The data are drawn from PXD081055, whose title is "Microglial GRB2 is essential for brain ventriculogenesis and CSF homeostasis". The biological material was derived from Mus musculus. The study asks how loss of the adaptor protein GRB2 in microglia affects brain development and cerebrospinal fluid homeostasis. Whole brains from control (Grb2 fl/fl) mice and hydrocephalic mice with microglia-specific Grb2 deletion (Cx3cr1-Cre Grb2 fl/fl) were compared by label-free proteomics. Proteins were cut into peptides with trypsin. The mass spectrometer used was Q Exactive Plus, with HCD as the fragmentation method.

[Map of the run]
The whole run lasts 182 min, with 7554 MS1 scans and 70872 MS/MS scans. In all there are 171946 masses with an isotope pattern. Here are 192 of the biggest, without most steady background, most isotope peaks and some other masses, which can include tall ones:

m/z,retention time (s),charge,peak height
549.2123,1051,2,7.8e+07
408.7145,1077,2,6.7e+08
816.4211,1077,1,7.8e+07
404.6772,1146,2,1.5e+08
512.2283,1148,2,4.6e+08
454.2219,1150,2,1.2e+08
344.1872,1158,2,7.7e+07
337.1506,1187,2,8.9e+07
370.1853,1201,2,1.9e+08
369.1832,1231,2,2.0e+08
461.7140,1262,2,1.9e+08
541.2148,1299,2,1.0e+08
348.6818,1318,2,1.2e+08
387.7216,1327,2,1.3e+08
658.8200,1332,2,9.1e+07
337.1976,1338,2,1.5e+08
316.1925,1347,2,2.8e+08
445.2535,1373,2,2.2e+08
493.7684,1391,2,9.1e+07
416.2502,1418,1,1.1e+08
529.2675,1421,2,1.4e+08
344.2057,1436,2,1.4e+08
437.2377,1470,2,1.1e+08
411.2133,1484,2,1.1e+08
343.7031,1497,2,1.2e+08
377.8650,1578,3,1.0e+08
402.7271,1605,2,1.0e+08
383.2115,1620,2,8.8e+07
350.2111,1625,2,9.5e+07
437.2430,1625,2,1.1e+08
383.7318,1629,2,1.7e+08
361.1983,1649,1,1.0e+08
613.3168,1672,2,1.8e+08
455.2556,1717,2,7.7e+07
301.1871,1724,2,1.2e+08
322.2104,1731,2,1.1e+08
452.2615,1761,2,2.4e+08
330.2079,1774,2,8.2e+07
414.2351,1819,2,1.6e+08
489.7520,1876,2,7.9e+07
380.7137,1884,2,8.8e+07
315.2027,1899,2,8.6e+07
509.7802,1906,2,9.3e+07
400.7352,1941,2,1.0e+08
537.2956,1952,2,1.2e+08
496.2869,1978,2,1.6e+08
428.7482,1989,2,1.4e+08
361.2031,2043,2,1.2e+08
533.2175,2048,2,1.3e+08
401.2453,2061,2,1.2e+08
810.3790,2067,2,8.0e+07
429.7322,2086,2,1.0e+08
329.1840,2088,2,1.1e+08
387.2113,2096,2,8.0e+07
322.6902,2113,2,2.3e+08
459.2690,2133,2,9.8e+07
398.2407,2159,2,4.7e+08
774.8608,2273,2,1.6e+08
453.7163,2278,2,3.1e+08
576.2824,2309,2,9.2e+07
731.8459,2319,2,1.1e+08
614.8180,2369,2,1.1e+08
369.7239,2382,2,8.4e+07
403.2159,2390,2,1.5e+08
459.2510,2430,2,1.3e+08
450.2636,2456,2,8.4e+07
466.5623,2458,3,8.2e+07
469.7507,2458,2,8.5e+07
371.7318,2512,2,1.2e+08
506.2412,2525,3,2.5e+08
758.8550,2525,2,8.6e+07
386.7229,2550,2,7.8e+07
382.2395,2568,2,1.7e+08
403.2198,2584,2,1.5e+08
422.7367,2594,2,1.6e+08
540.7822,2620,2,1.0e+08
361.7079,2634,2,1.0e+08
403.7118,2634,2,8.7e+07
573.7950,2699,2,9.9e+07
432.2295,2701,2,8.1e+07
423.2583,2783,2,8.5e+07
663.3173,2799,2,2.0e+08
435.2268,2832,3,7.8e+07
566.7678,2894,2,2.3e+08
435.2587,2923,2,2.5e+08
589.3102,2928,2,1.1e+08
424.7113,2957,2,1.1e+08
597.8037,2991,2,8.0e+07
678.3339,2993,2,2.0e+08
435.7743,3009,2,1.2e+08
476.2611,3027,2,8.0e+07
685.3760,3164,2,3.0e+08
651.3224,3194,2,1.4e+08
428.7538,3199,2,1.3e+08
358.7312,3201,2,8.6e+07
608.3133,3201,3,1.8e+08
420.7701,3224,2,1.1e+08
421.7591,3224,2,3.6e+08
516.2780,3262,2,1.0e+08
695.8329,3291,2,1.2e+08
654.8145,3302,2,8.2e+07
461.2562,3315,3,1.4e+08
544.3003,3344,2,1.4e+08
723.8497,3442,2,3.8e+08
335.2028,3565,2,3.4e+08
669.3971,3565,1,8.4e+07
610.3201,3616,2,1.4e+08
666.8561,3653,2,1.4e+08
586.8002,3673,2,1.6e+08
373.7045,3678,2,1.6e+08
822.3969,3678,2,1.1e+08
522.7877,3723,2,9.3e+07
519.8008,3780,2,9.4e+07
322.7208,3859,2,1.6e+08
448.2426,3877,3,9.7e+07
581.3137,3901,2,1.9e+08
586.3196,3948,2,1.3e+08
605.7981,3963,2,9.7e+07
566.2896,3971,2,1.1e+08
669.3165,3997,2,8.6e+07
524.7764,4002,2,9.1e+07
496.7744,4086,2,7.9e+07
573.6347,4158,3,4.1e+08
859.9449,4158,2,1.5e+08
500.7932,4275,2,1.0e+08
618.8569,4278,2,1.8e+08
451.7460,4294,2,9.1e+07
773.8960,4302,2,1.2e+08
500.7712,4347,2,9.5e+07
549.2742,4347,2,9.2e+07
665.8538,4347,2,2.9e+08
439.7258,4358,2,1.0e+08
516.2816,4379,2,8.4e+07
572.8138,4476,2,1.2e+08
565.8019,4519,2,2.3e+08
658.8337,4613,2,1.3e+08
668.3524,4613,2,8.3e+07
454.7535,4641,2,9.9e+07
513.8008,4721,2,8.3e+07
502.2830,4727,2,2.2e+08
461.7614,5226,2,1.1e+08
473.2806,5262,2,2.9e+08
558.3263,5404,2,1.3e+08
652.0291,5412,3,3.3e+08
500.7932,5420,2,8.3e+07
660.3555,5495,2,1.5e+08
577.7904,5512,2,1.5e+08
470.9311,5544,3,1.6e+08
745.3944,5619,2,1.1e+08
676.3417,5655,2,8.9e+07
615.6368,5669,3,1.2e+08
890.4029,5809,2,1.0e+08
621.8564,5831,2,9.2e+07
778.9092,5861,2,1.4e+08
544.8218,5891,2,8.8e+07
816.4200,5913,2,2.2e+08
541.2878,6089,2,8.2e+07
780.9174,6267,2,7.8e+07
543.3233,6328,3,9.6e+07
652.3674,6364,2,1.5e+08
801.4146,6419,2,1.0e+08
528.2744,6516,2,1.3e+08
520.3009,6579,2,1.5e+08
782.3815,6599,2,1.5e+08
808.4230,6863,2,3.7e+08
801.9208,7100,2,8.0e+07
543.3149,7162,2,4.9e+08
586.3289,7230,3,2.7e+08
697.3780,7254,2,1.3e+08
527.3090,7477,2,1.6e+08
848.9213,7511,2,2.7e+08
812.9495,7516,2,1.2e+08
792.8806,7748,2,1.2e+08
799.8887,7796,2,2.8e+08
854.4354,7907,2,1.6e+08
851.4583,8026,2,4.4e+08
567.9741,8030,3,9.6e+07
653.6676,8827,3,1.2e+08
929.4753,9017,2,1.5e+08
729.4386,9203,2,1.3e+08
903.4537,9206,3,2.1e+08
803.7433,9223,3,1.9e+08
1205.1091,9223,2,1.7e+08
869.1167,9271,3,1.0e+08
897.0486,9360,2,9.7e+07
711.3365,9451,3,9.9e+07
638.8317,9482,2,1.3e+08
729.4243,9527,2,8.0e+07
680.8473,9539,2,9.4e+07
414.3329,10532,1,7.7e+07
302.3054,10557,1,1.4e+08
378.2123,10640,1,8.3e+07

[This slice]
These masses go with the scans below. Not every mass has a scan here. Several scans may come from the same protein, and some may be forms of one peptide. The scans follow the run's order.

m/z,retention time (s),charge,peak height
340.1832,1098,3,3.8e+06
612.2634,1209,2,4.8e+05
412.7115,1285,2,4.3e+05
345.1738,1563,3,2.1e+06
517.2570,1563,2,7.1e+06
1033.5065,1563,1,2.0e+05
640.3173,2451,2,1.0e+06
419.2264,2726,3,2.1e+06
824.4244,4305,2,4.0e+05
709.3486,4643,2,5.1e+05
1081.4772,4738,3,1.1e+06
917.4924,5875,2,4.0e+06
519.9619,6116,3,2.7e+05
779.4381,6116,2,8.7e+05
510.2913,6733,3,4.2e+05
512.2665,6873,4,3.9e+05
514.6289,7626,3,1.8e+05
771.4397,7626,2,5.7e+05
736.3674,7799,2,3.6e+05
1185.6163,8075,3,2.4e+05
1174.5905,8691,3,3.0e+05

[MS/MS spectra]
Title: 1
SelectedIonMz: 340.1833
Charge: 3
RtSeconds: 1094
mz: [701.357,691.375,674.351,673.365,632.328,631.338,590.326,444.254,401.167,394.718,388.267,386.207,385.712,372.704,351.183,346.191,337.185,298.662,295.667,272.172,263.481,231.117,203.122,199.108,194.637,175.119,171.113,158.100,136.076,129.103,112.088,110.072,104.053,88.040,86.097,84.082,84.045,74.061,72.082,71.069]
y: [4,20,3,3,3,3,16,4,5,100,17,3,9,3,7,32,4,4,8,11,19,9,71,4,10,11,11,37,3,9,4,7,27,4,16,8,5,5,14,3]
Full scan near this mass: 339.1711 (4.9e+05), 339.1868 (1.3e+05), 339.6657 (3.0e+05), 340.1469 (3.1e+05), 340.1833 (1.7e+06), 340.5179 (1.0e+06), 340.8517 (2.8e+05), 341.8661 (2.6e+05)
Matched peaks: 74.06 is y1^2+ +K | 394.72 is y8^2+ | 263.48 is y8^3+ | 444.25 is y9^2+ +V | 231.12 is b2 +MV | 701.36 is b7 | 129.10 is y1-H2O | 385.71 is y8-H2O^2+ | 386.21 is y8-NH3^2+ | 203.12 is a2 | 171.11 is int. VA | 72.08 is V immonium | 84.05 is Q-NH3 immonium | 84.08 is K-NH3 immonium | 86.10 is L/I immonium | 104.05 is M immonium
Peptide matches:
* MVAALQSGNK - 35%
* another sequence or form - 65%

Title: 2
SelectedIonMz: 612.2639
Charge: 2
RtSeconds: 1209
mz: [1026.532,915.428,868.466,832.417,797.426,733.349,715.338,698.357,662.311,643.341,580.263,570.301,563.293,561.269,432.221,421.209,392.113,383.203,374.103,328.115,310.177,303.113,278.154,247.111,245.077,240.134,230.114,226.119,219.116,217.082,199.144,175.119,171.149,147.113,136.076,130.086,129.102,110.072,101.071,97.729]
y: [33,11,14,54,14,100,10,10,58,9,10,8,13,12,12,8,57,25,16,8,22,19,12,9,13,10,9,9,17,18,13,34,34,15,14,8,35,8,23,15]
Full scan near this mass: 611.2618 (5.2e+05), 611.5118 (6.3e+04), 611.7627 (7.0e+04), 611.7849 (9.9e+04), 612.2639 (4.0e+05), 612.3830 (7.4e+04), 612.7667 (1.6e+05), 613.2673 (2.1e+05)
Matched peaks: 175.12 is y1 +R | 432.22 is y3 +QE | 561.27 is y4 +E | 662.31 is y5 +T | 733.35 is y6 +A | 832.42 is y7 +V | 245.08 is b2 +DE | 392.11 is b3 +M[+15.9949] | 715.34 is y6-H2O | 328.12 is b3-CH4SO | 374.10 is b3-H2O | 217.08 is a2 | 580.26 is parent-CH4SO^2+ | 219.12 is int. M[+15.9949]V-CO | 247.11 is int. M[+15.9949]V | 101.07 is Q immonium
Peptide matches:
* DEM[+15.9949]VATEQER - 99%
Likely also present: VVSAAVQAQHSK (2+), giving 147.11 is y1 | 199.14 is b2 | 570.30 is y5 | 698.36 is y6 | 797.43 is y7 | 868.47 is y8 | 1026.53 is y10

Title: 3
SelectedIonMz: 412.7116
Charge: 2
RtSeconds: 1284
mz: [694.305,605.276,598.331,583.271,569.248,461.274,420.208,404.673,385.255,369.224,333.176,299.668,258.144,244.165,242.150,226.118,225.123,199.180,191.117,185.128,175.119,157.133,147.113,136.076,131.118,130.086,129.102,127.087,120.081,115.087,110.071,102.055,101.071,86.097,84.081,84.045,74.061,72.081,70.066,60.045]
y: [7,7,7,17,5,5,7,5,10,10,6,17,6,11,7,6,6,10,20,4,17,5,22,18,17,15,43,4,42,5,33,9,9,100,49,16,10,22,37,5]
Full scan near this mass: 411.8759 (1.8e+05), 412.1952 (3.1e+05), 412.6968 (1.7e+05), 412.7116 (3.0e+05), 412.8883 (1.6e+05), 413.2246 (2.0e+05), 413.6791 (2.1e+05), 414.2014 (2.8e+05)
Matched peaks: 147.11 is y1 +K | 333.18 is y3 +GE | 420.21 is y4 +S | 583.27 is y5 +Y | 242.15 is b2 +LQ | 129.10 is y1-H2O | 130.09 is y1-NH3 | 258.14 is y2-H2O | 694.31 is y6-NH3 | 225.12 is b2-NH3 | 60.05 is S immonium | 84.05 is E-H2O immonium | 84.08 is K-NH3 immonium | 86.10 is L/I immonium | 101.07 is Q immonium | 102.06 is E immonium | 136.08 is Y immonium
Peptide matches:
* LQYSGEK - 99%

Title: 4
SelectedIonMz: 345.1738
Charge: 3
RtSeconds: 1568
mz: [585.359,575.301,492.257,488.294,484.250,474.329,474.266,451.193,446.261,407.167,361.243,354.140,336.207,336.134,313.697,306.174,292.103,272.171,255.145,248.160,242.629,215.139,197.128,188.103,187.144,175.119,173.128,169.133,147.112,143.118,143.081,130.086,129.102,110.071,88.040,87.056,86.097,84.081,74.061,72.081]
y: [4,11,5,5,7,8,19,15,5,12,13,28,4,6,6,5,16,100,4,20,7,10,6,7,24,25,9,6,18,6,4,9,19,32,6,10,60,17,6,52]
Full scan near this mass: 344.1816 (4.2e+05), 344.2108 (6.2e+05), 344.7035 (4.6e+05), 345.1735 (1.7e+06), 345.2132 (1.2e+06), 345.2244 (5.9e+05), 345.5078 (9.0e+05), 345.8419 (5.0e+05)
Matched peaks: 175.12 is y1 +R | 272.17 is y2 +P | 484.25 is y4 +PD | 242.63 is y4^2+ | 354.14 is b3 +HTD | 451.19 is b4 +P | 255.15 is y2-NH3 | 336.13 is b3-H2O | 169.13 is int. PV-CO | 197.13 is int. PV | 72.08 is V immonium | 74.06 is T immonium | 88.04 is D immonium | 110.07 is H immonium
Peptide matches:
* HTDPVPDPR - 99%

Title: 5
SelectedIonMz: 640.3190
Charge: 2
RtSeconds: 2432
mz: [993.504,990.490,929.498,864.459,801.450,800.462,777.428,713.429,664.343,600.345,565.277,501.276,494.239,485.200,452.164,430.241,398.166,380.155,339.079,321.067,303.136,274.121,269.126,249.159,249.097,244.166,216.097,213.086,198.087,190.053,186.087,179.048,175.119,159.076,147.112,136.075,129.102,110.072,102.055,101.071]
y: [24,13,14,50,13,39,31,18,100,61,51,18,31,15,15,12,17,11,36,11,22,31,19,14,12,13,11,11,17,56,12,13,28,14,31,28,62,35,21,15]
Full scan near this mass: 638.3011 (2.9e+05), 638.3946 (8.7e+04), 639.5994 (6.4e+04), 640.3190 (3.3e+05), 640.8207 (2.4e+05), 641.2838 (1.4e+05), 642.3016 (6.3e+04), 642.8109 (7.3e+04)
Matched peaks: 175.12 is y1 +R | 494.24 is y4 +AM[+15.9949]T | 565.28 is y5 +A | 664.34 is y6 +V | 777.43 is y7 +I | 864.46 is y8 +S | 993.50 is y9 +E | 186.09 is b3 +AGG | 430.24 is y4-CH4SO | 501.28 is y5-CH4SO | 600.35 is y6-CH4SO | 713.43 is y7-CH4SO | 800.46 is y8-CH4SO | 929.50 is y9-CH4SO | 269.13 is b4-H2O | 398.17 is b5-H2O | 485.20 is b6-H2O | 101.07 is a2 | 198.09 is int. GGT-H2O | 216.10 is int. GGT | 102.06 is E immonium
Peptide matches:
* AGGTESIVAAM[+15.9949]TR - 99%

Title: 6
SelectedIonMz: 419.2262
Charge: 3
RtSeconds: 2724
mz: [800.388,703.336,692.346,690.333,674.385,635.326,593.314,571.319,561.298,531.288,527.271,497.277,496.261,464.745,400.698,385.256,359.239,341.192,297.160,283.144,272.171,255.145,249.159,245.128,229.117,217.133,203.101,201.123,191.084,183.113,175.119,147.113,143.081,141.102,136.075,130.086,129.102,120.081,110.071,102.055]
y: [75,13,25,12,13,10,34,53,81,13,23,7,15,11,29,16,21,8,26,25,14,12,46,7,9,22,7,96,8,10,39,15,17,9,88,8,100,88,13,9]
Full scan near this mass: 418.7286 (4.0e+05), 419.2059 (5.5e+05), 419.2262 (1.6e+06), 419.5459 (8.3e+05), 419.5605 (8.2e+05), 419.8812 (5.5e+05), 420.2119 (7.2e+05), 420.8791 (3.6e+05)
Matched peaks: 175.12 is y1 +R | 531.29 is y4 +ENL | 703.34 is y6 +GD | 800.39 is y7 +P | 400.70 is y7^2+ | 464.75 is y8^2+ +K | 229.12 is b2 +DL | 201.12 is a2 | 102.06 is E immonium
Peptide matches:
* DLVKPGDENLR - 99%

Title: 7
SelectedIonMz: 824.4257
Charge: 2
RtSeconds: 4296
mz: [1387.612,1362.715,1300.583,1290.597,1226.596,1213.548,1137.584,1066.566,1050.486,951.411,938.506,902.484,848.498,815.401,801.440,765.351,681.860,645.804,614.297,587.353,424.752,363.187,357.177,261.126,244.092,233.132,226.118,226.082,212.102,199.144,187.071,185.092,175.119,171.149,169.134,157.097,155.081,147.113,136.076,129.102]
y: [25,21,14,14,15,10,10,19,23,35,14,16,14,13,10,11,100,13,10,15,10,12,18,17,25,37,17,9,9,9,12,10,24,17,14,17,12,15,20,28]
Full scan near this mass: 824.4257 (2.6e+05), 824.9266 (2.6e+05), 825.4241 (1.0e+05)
Matched peaks: 175.12 is y1 +R | 587.35 is y5 | 801.44 is y7 +VD | 938.51 is y8 +H | 1066.57 is y10 +GA | 1362.72 is y14 | 681.86 is y14^2+ | 187.07 is b2 +EG | 226.12 is int. PGA
Peptide matches:
* EGVPGAAGAHVDGELLR - 99%

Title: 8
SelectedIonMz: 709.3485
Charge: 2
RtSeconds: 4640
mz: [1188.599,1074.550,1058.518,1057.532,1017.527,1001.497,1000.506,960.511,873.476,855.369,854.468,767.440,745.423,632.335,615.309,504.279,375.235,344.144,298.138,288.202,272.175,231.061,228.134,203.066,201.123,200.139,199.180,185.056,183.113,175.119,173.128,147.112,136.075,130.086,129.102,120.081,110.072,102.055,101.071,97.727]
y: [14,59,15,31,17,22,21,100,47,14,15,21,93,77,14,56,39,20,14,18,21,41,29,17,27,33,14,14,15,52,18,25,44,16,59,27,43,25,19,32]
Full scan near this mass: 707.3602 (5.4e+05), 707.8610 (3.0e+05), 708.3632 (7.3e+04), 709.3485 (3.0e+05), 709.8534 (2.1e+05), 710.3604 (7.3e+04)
Matched peaks: 175.12 is y1 +R | 288.20 is y2 +L | 375.24 is y3 +S | 504.28 is y4 +E | 632.34 is y5 +Q | 745.42 is y6 +L | 873.48 is y7 +Q | 960.51 is y8 +S | 1074.55 is y9 +N | 231.06 is b2 +DD | 344.14 is b3 +L | 615.31 is y5-NH3 | 1057.53 is y9-NH3 | 203.07 is a2 | 173.13 is int. SL-CO | 183.11 is int. SL-H2O | 200.14 is int. LN-CO | 201.12 is int. SL | 228.13 is int. LN | 101.07 is Q immonium | 102.06 is E immonium
Peptide matches:
* DDLNSQLQESLR - 99%

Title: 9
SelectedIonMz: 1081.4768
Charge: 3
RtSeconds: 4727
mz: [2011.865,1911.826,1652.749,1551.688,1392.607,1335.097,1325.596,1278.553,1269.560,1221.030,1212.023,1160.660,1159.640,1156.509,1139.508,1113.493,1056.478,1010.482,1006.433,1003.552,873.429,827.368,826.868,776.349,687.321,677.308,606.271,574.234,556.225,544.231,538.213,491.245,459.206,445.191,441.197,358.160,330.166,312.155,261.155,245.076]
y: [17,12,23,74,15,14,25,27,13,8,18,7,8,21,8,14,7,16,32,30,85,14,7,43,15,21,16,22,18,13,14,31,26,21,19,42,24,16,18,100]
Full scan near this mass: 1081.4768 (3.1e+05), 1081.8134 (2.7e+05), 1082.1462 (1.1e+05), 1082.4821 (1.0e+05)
Matched peaks: 261.16 is y2 +NK | 491.25 is y4 +TE | 606.27 is y5 +D | 677.31 is y6 +A | 873.43 is y8 +PV | 1010.48 is y9 +H | 1325.60 is y12 +GEE | 1551.69 is y14 +PE | 776.35 is y14^2+ | 1652.75 is y15 +T | 826.87 is y15^2+ | 2011.87 is y18 +TEE | 1006.43 is y18^2+ | 1156.51 is y21^2+ +SNV | 245.08 is b2 +DE | 358.16 is b3 +L | 459.21 is b4 +T | 574.23 is b5 +D | 687.32 is b6 +L | 1212.02 is y22-NH3^2+ | 441.20 is b4-H2O | 556.23 is b5-H2O | 330.17 is a3 | 445.19 is int. TDLD | 827.37 is y15^2+ iso1
Peptide matches:
* DELTDLDQSNVTEETPEGEEHPVADTENK via the M+1 peak - 90%

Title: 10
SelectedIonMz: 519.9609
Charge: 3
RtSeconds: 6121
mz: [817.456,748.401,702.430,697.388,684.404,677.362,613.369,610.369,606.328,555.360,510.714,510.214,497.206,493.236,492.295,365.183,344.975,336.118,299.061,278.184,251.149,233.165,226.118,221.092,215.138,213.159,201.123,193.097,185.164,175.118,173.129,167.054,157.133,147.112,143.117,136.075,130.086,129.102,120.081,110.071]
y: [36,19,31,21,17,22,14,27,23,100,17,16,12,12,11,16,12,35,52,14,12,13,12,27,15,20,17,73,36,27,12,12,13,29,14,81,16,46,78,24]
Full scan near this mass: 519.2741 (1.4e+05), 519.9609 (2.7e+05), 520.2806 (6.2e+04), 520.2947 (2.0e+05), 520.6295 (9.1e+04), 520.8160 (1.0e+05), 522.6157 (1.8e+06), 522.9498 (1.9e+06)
Matched peaks: 147.11 is y1 +K | 365.18 is y3 +AM[+15.9949] | 493.24 is y4 +Q | 606.33 is y5 +L | 677.36 is y6 +A | 748.40 is y7 +A | 213.16 is b2 +VI | 697.39 is b8 | 129.10 is y1-H2O | 130.09 is y1-NH3 | 613.37 is y6-CH4SO | 684.40 is y7-CH4SO | 185.16 is a2
Peptide matches:
* VIIEGGGALAALQAM[+15.9949]K - 99%

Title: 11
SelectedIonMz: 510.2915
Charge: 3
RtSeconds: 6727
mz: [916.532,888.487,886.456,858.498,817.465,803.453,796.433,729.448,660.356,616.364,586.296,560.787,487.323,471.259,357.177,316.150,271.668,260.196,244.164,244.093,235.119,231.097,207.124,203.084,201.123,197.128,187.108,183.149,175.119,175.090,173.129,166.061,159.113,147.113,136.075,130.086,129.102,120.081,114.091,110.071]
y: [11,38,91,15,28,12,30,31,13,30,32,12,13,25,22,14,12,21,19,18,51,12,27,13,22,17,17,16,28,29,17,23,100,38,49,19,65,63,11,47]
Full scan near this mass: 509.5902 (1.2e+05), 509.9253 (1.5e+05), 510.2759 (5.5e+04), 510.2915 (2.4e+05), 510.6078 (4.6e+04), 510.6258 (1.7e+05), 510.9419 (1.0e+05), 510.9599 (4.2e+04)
Matched peaks: 147.11 is y1 +K | 260.20 is y2 +I | 487.32 is y4 +NL | 244.16 is y4^2+ | 616.36 is y5 +E | 729.45 is y6 +L | 858.50 is y7 +E | 471.26 is b4 | 129.10 is y1-H2O | 130.09 is y1-NH3
Peptide matches:
* IKNDVTELENLIK - 99%

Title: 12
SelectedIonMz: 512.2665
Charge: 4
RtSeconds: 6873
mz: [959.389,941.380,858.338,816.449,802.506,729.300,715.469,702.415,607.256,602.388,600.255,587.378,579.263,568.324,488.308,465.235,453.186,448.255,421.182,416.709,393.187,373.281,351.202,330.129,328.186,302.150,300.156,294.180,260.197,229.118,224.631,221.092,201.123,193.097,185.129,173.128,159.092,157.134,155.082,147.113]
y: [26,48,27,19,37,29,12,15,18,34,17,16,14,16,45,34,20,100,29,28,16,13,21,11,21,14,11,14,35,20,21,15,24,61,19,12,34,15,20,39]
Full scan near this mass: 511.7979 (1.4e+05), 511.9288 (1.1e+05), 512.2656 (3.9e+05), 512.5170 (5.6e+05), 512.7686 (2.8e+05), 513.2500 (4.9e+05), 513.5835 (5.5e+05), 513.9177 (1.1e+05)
Matched peaks: 147.11 is y1 +K | 260.20 is y2 +L | 373.28 is y3 +I | 488.31 is y4 +D | 587.38 is y5 +V | 816.45 is y7 +ND | 421.18 is b4-H2O | 607.26 is b5-H2O | 416.71 is b7-H2O^2+ | 465.24 is b8-H2O^2+ | 328.19 is int. VDI | 330.13 is int. DVD | 159.09 is W immonium
Peptide matches:
* ETAHWKPPPWNDVDILK - 90%

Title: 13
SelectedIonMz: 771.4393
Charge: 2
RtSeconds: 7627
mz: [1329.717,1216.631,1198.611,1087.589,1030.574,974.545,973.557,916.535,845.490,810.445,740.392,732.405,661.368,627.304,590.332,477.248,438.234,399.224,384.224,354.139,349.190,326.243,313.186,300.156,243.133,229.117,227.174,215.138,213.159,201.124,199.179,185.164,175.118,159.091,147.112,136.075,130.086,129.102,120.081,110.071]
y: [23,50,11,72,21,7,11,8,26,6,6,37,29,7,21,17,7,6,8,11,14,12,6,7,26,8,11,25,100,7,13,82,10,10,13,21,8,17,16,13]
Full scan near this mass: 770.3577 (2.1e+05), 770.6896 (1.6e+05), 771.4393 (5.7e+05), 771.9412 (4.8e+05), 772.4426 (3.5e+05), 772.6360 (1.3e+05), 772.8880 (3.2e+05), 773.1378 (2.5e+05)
Compared with scan 10, this peptide measures about 16.00 Da lighter. The peaks in common include that scan's b2 and y1. Moved by the same mass: that scan's y3 to 349.19, y4 to 477.25, y5 to 590.33, y6 to 661.37, y7 to 732.41.
Matched peaks: 147.11 is y1 +K | 349.19 is y3 +AM | 477.25 is y4 +Q | 590.33 is y5 +L | 661.37 is y6 +A | 732.41 is y7 +A | 845.49 is y8 +L | 973.56 is y10 +GA | 1030.57 is y11 +G | 1087.59 is y12 +G | 1216.63 is y13 +E | 1329.72 is y14 +I | 213.16 is b2 +VI | 326.24 is b3 +I | 129.10 is y1-H2O | 130.09 is y1-NH3 | 185.16 is a2 | 199.18 is int. II-CO | 215.14 is int. IE-CO | 227.17 is int. II | 243.13 is int. IE | 300.16 is int. IEG | 313.19 is int. ALQ | 384.22 is int. AALQ
Peptide matches:
* VIIEGGGALAALQAMK - 99%

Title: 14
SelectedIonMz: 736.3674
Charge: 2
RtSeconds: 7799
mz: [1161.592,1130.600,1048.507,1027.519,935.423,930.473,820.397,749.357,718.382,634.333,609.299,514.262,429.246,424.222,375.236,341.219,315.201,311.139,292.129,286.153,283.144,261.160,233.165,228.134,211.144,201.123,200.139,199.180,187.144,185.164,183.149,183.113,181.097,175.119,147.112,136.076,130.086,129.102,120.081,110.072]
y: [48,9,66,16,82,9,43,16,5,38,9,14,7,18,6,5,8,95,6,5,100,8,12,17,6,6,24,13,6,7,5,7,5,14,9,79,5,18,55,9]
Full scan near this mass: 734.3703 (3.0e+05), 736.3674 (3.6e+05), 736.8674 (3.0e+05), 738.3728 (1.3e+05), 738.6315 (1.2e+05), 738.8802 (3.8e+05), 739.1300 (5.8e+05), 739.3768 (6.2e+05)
Matched peaks: 175.12 is y1 +R | 375.24 is y3 +SL | 634.33 is y5 +MQ | 749.36 is y6 +D | 820.40 is y7 +A | 935.42 is y8 +D | 1048.51 is y9 +L | 1161.59 is y10 +L | 311.14 is b2 +YF | 424.22 is b3 +L | 283.14 is a2 | 183.11 is int. SL-H2O | 201.12 is int. SL | 233.17 is int. FL-CO | 261.16 is int. FL | 120.08 is F immonium | 136.08 is Y immonium
Peptide matches:
* YFLLDADMQSLR - 99%

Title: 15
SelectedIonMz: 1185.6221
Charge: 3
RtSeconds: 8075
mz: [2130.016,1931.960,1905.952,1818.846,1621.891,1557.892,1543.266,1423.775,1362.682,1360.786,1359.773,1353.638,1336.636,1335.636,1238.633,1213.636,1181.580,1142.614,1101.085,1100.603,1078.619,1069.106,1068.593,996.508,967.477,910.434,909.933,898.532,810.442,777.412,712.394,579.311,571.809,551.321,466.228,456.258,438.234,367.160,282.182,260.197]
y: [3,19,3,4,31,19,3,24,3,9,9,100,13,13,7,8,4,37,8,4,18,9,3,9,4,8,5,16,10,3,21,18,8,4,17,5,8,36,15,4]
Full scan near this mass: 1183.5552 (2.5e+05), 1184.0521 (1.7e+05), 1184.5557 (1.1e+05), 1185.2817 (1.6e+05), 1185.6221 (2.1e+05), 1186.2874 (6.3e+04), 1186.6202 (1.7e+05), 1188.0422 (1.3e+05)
Matched peaks: 260.20 is y2 +LK | 898.53 is y8 | 1142.61 is y10 +PM[+15.9949] | 571.81 is y10^2+ | 1213.64 is y11 +A | 1423.78 is y13 +PL | 712.39 is y13^2+ | 1621.89 is y15 +PT | 1100.60 is y21^2+ | 456.26 is b4 | 810.44 is b8 | 996.51 is b10 +GE | 1181.58 is b12 +GQ | 1238.63 is b13 +G | 1353.64 is b14 +D | 1818.85 is b19 | 909.93 is b19^2+ | 1931.96 is b20 +L | 2130.02 is b22 +PT | 1078.62 is y10-CH4SO | 1557.89 is y15-CH4SO | 1068.59 is y21-CH4SO^2+ | 1335.64 is b14-H2O | 1336.64 is b14-NH3 | 282.18 is int. PLA | 367.16 is int. GDPP | 466.23 is int. PPGDV | 579.31 is int. PPGDVL | 910.43 is b19^2+ iso1
Peptide matches:
* EAVRPSAVGEGQGDPPGDVLPTPLAPM[+15.9949]PLAEVELK via the M+2 peak - 90%

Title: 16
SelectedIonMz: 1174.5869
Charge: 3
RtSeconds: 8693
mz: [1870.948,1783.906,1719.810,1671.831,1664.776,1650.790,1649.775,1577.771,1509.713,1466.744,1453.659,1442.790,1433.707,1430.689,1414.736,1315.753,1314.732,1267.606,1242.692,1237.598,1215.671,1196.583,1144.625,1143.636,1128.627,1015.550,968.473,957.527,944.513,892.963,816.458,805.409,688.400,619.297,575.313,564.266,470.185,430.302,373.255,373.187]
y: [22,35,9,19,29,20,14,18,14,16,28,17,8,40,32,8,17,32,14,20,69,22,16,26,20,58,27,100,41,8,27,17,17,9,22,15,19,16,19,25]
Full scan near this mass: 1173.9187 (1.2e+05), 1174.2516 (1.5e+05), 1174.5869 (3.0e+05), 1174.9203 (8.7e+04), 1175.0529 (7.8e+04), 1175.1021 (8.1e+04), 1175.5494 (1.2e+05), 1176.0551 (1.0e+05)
Matched peaks: 373.26 is y3 +VVR | 575.31 is y5 +SD | 688.40 is y6 +I | 816.46 is y7 +Q | 944.51 is y8 +Q | 1015.55 is y9 +A | 1128.63 is y10 +L | 1215.67 is y11 +S | 1314.73 is y12 +V | 1442.79 is y13 +Q | 1783.91 is y16 +PED | 1870.95 is y17 +S | 1453.66 is b13 | 1649.78 is b15 +PV | 1719.81 is b16-NH3 | 1664.78 is b31-NH3^2+ | 373.19 is int. PQF | 470.19 is int. PEDQ | 1650.79 is b15 iso1
Peptide matches:
* SEPQFIQLDSHGNPVSPEDQVSLAQQISDVVR via the M+2 peak - 90%

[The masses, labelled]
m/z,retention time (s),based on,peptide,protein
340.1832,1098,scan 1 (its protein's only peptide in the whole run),MVAALQSGNK (only a guess),"Or5b21, if the peptide is right (rests on one peptide)"
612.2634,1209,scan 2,DEM[+15.9949]VATEQER,Atp2a2
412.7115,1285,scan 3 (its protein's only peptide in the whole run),LQYSGEK,Clstn3 (rests on one peptide)
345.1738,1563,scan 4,HTDPVPDPR,Atp2a2 (or a close relative)
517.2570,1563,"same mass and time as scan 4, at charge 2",HTDPVPDPR,Atp2a2 (or a close relative)
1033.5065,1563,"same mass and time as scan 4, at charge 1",HTDPVPDPR,Atp2a2 (or a close relative)
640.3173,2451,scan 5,AGGTESIVAAM[+15.9949]TR,Armc6
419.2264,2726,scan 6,DLVKPGDENLR,Gripap1
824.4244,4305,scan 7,EGVPGAAGAHVDGELLR,Gripap1
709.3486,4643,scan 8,DDLNSQLQESLR,Gripap1
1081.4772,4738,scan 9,DELTDLDQSNVTEETPEGEEHPVADTENK via the M+1 peak,-
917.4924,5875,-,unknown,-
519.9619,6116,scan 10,VIIEGGGALAALQAM[+15.9949]K,Armc6
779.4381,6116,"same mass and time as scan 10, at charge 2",VIIEGGGALAALQAM[+15.9949]K,Armc6
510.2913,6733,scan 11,IKNDVTELENLIK,Sfr1
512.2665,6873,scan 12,ETAHWKPPPWNDVDILK,Ndufs2
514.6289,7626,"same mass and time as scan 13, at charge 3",VIIEGGGALAALQAMK,Armc6
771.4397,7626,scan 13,VIIEGGGALAALQAMK,Armc6
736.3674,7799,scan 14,YFLLDADMQSLR,Plcl2
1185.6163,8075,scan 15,EAVRPSAVGEGQGDPPGDVLPTPLAPM[+15.9949]PLAEVELK via the M+2 peak,Gripap1
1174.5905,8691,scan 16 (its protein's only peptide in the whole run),SEPQFIQLDSHGNPVSPEDQVSLAQQISDVVR via the M+2 peak,Robo1 (rests on one peptide)

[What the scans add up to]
- Scans 2 and 4: 2 peptides of Sarcoplasmic/endoplasmic reticulum calcium ATPase 2 (Atp2a2, O55143). These scans cover residues 190-198 and 237-246 of its 1044 residues. 1 of the peptides could also come from a close relative.
- Scans 5, 10 and 13: 2 peptides of Armadillo repeat-containing protein 6 (Armc6, Q8BNU0). These scans cover residues 334-346 and 374-389 of its 468 residues.
- Scans 6, 7, 8 and 15: 4 peptides of GRIP1-associated protein 1 (Gripap1, Q8VD04). These scans cover residues 119-135, 157-191, 350-361 and 744-754 of its 806 residues.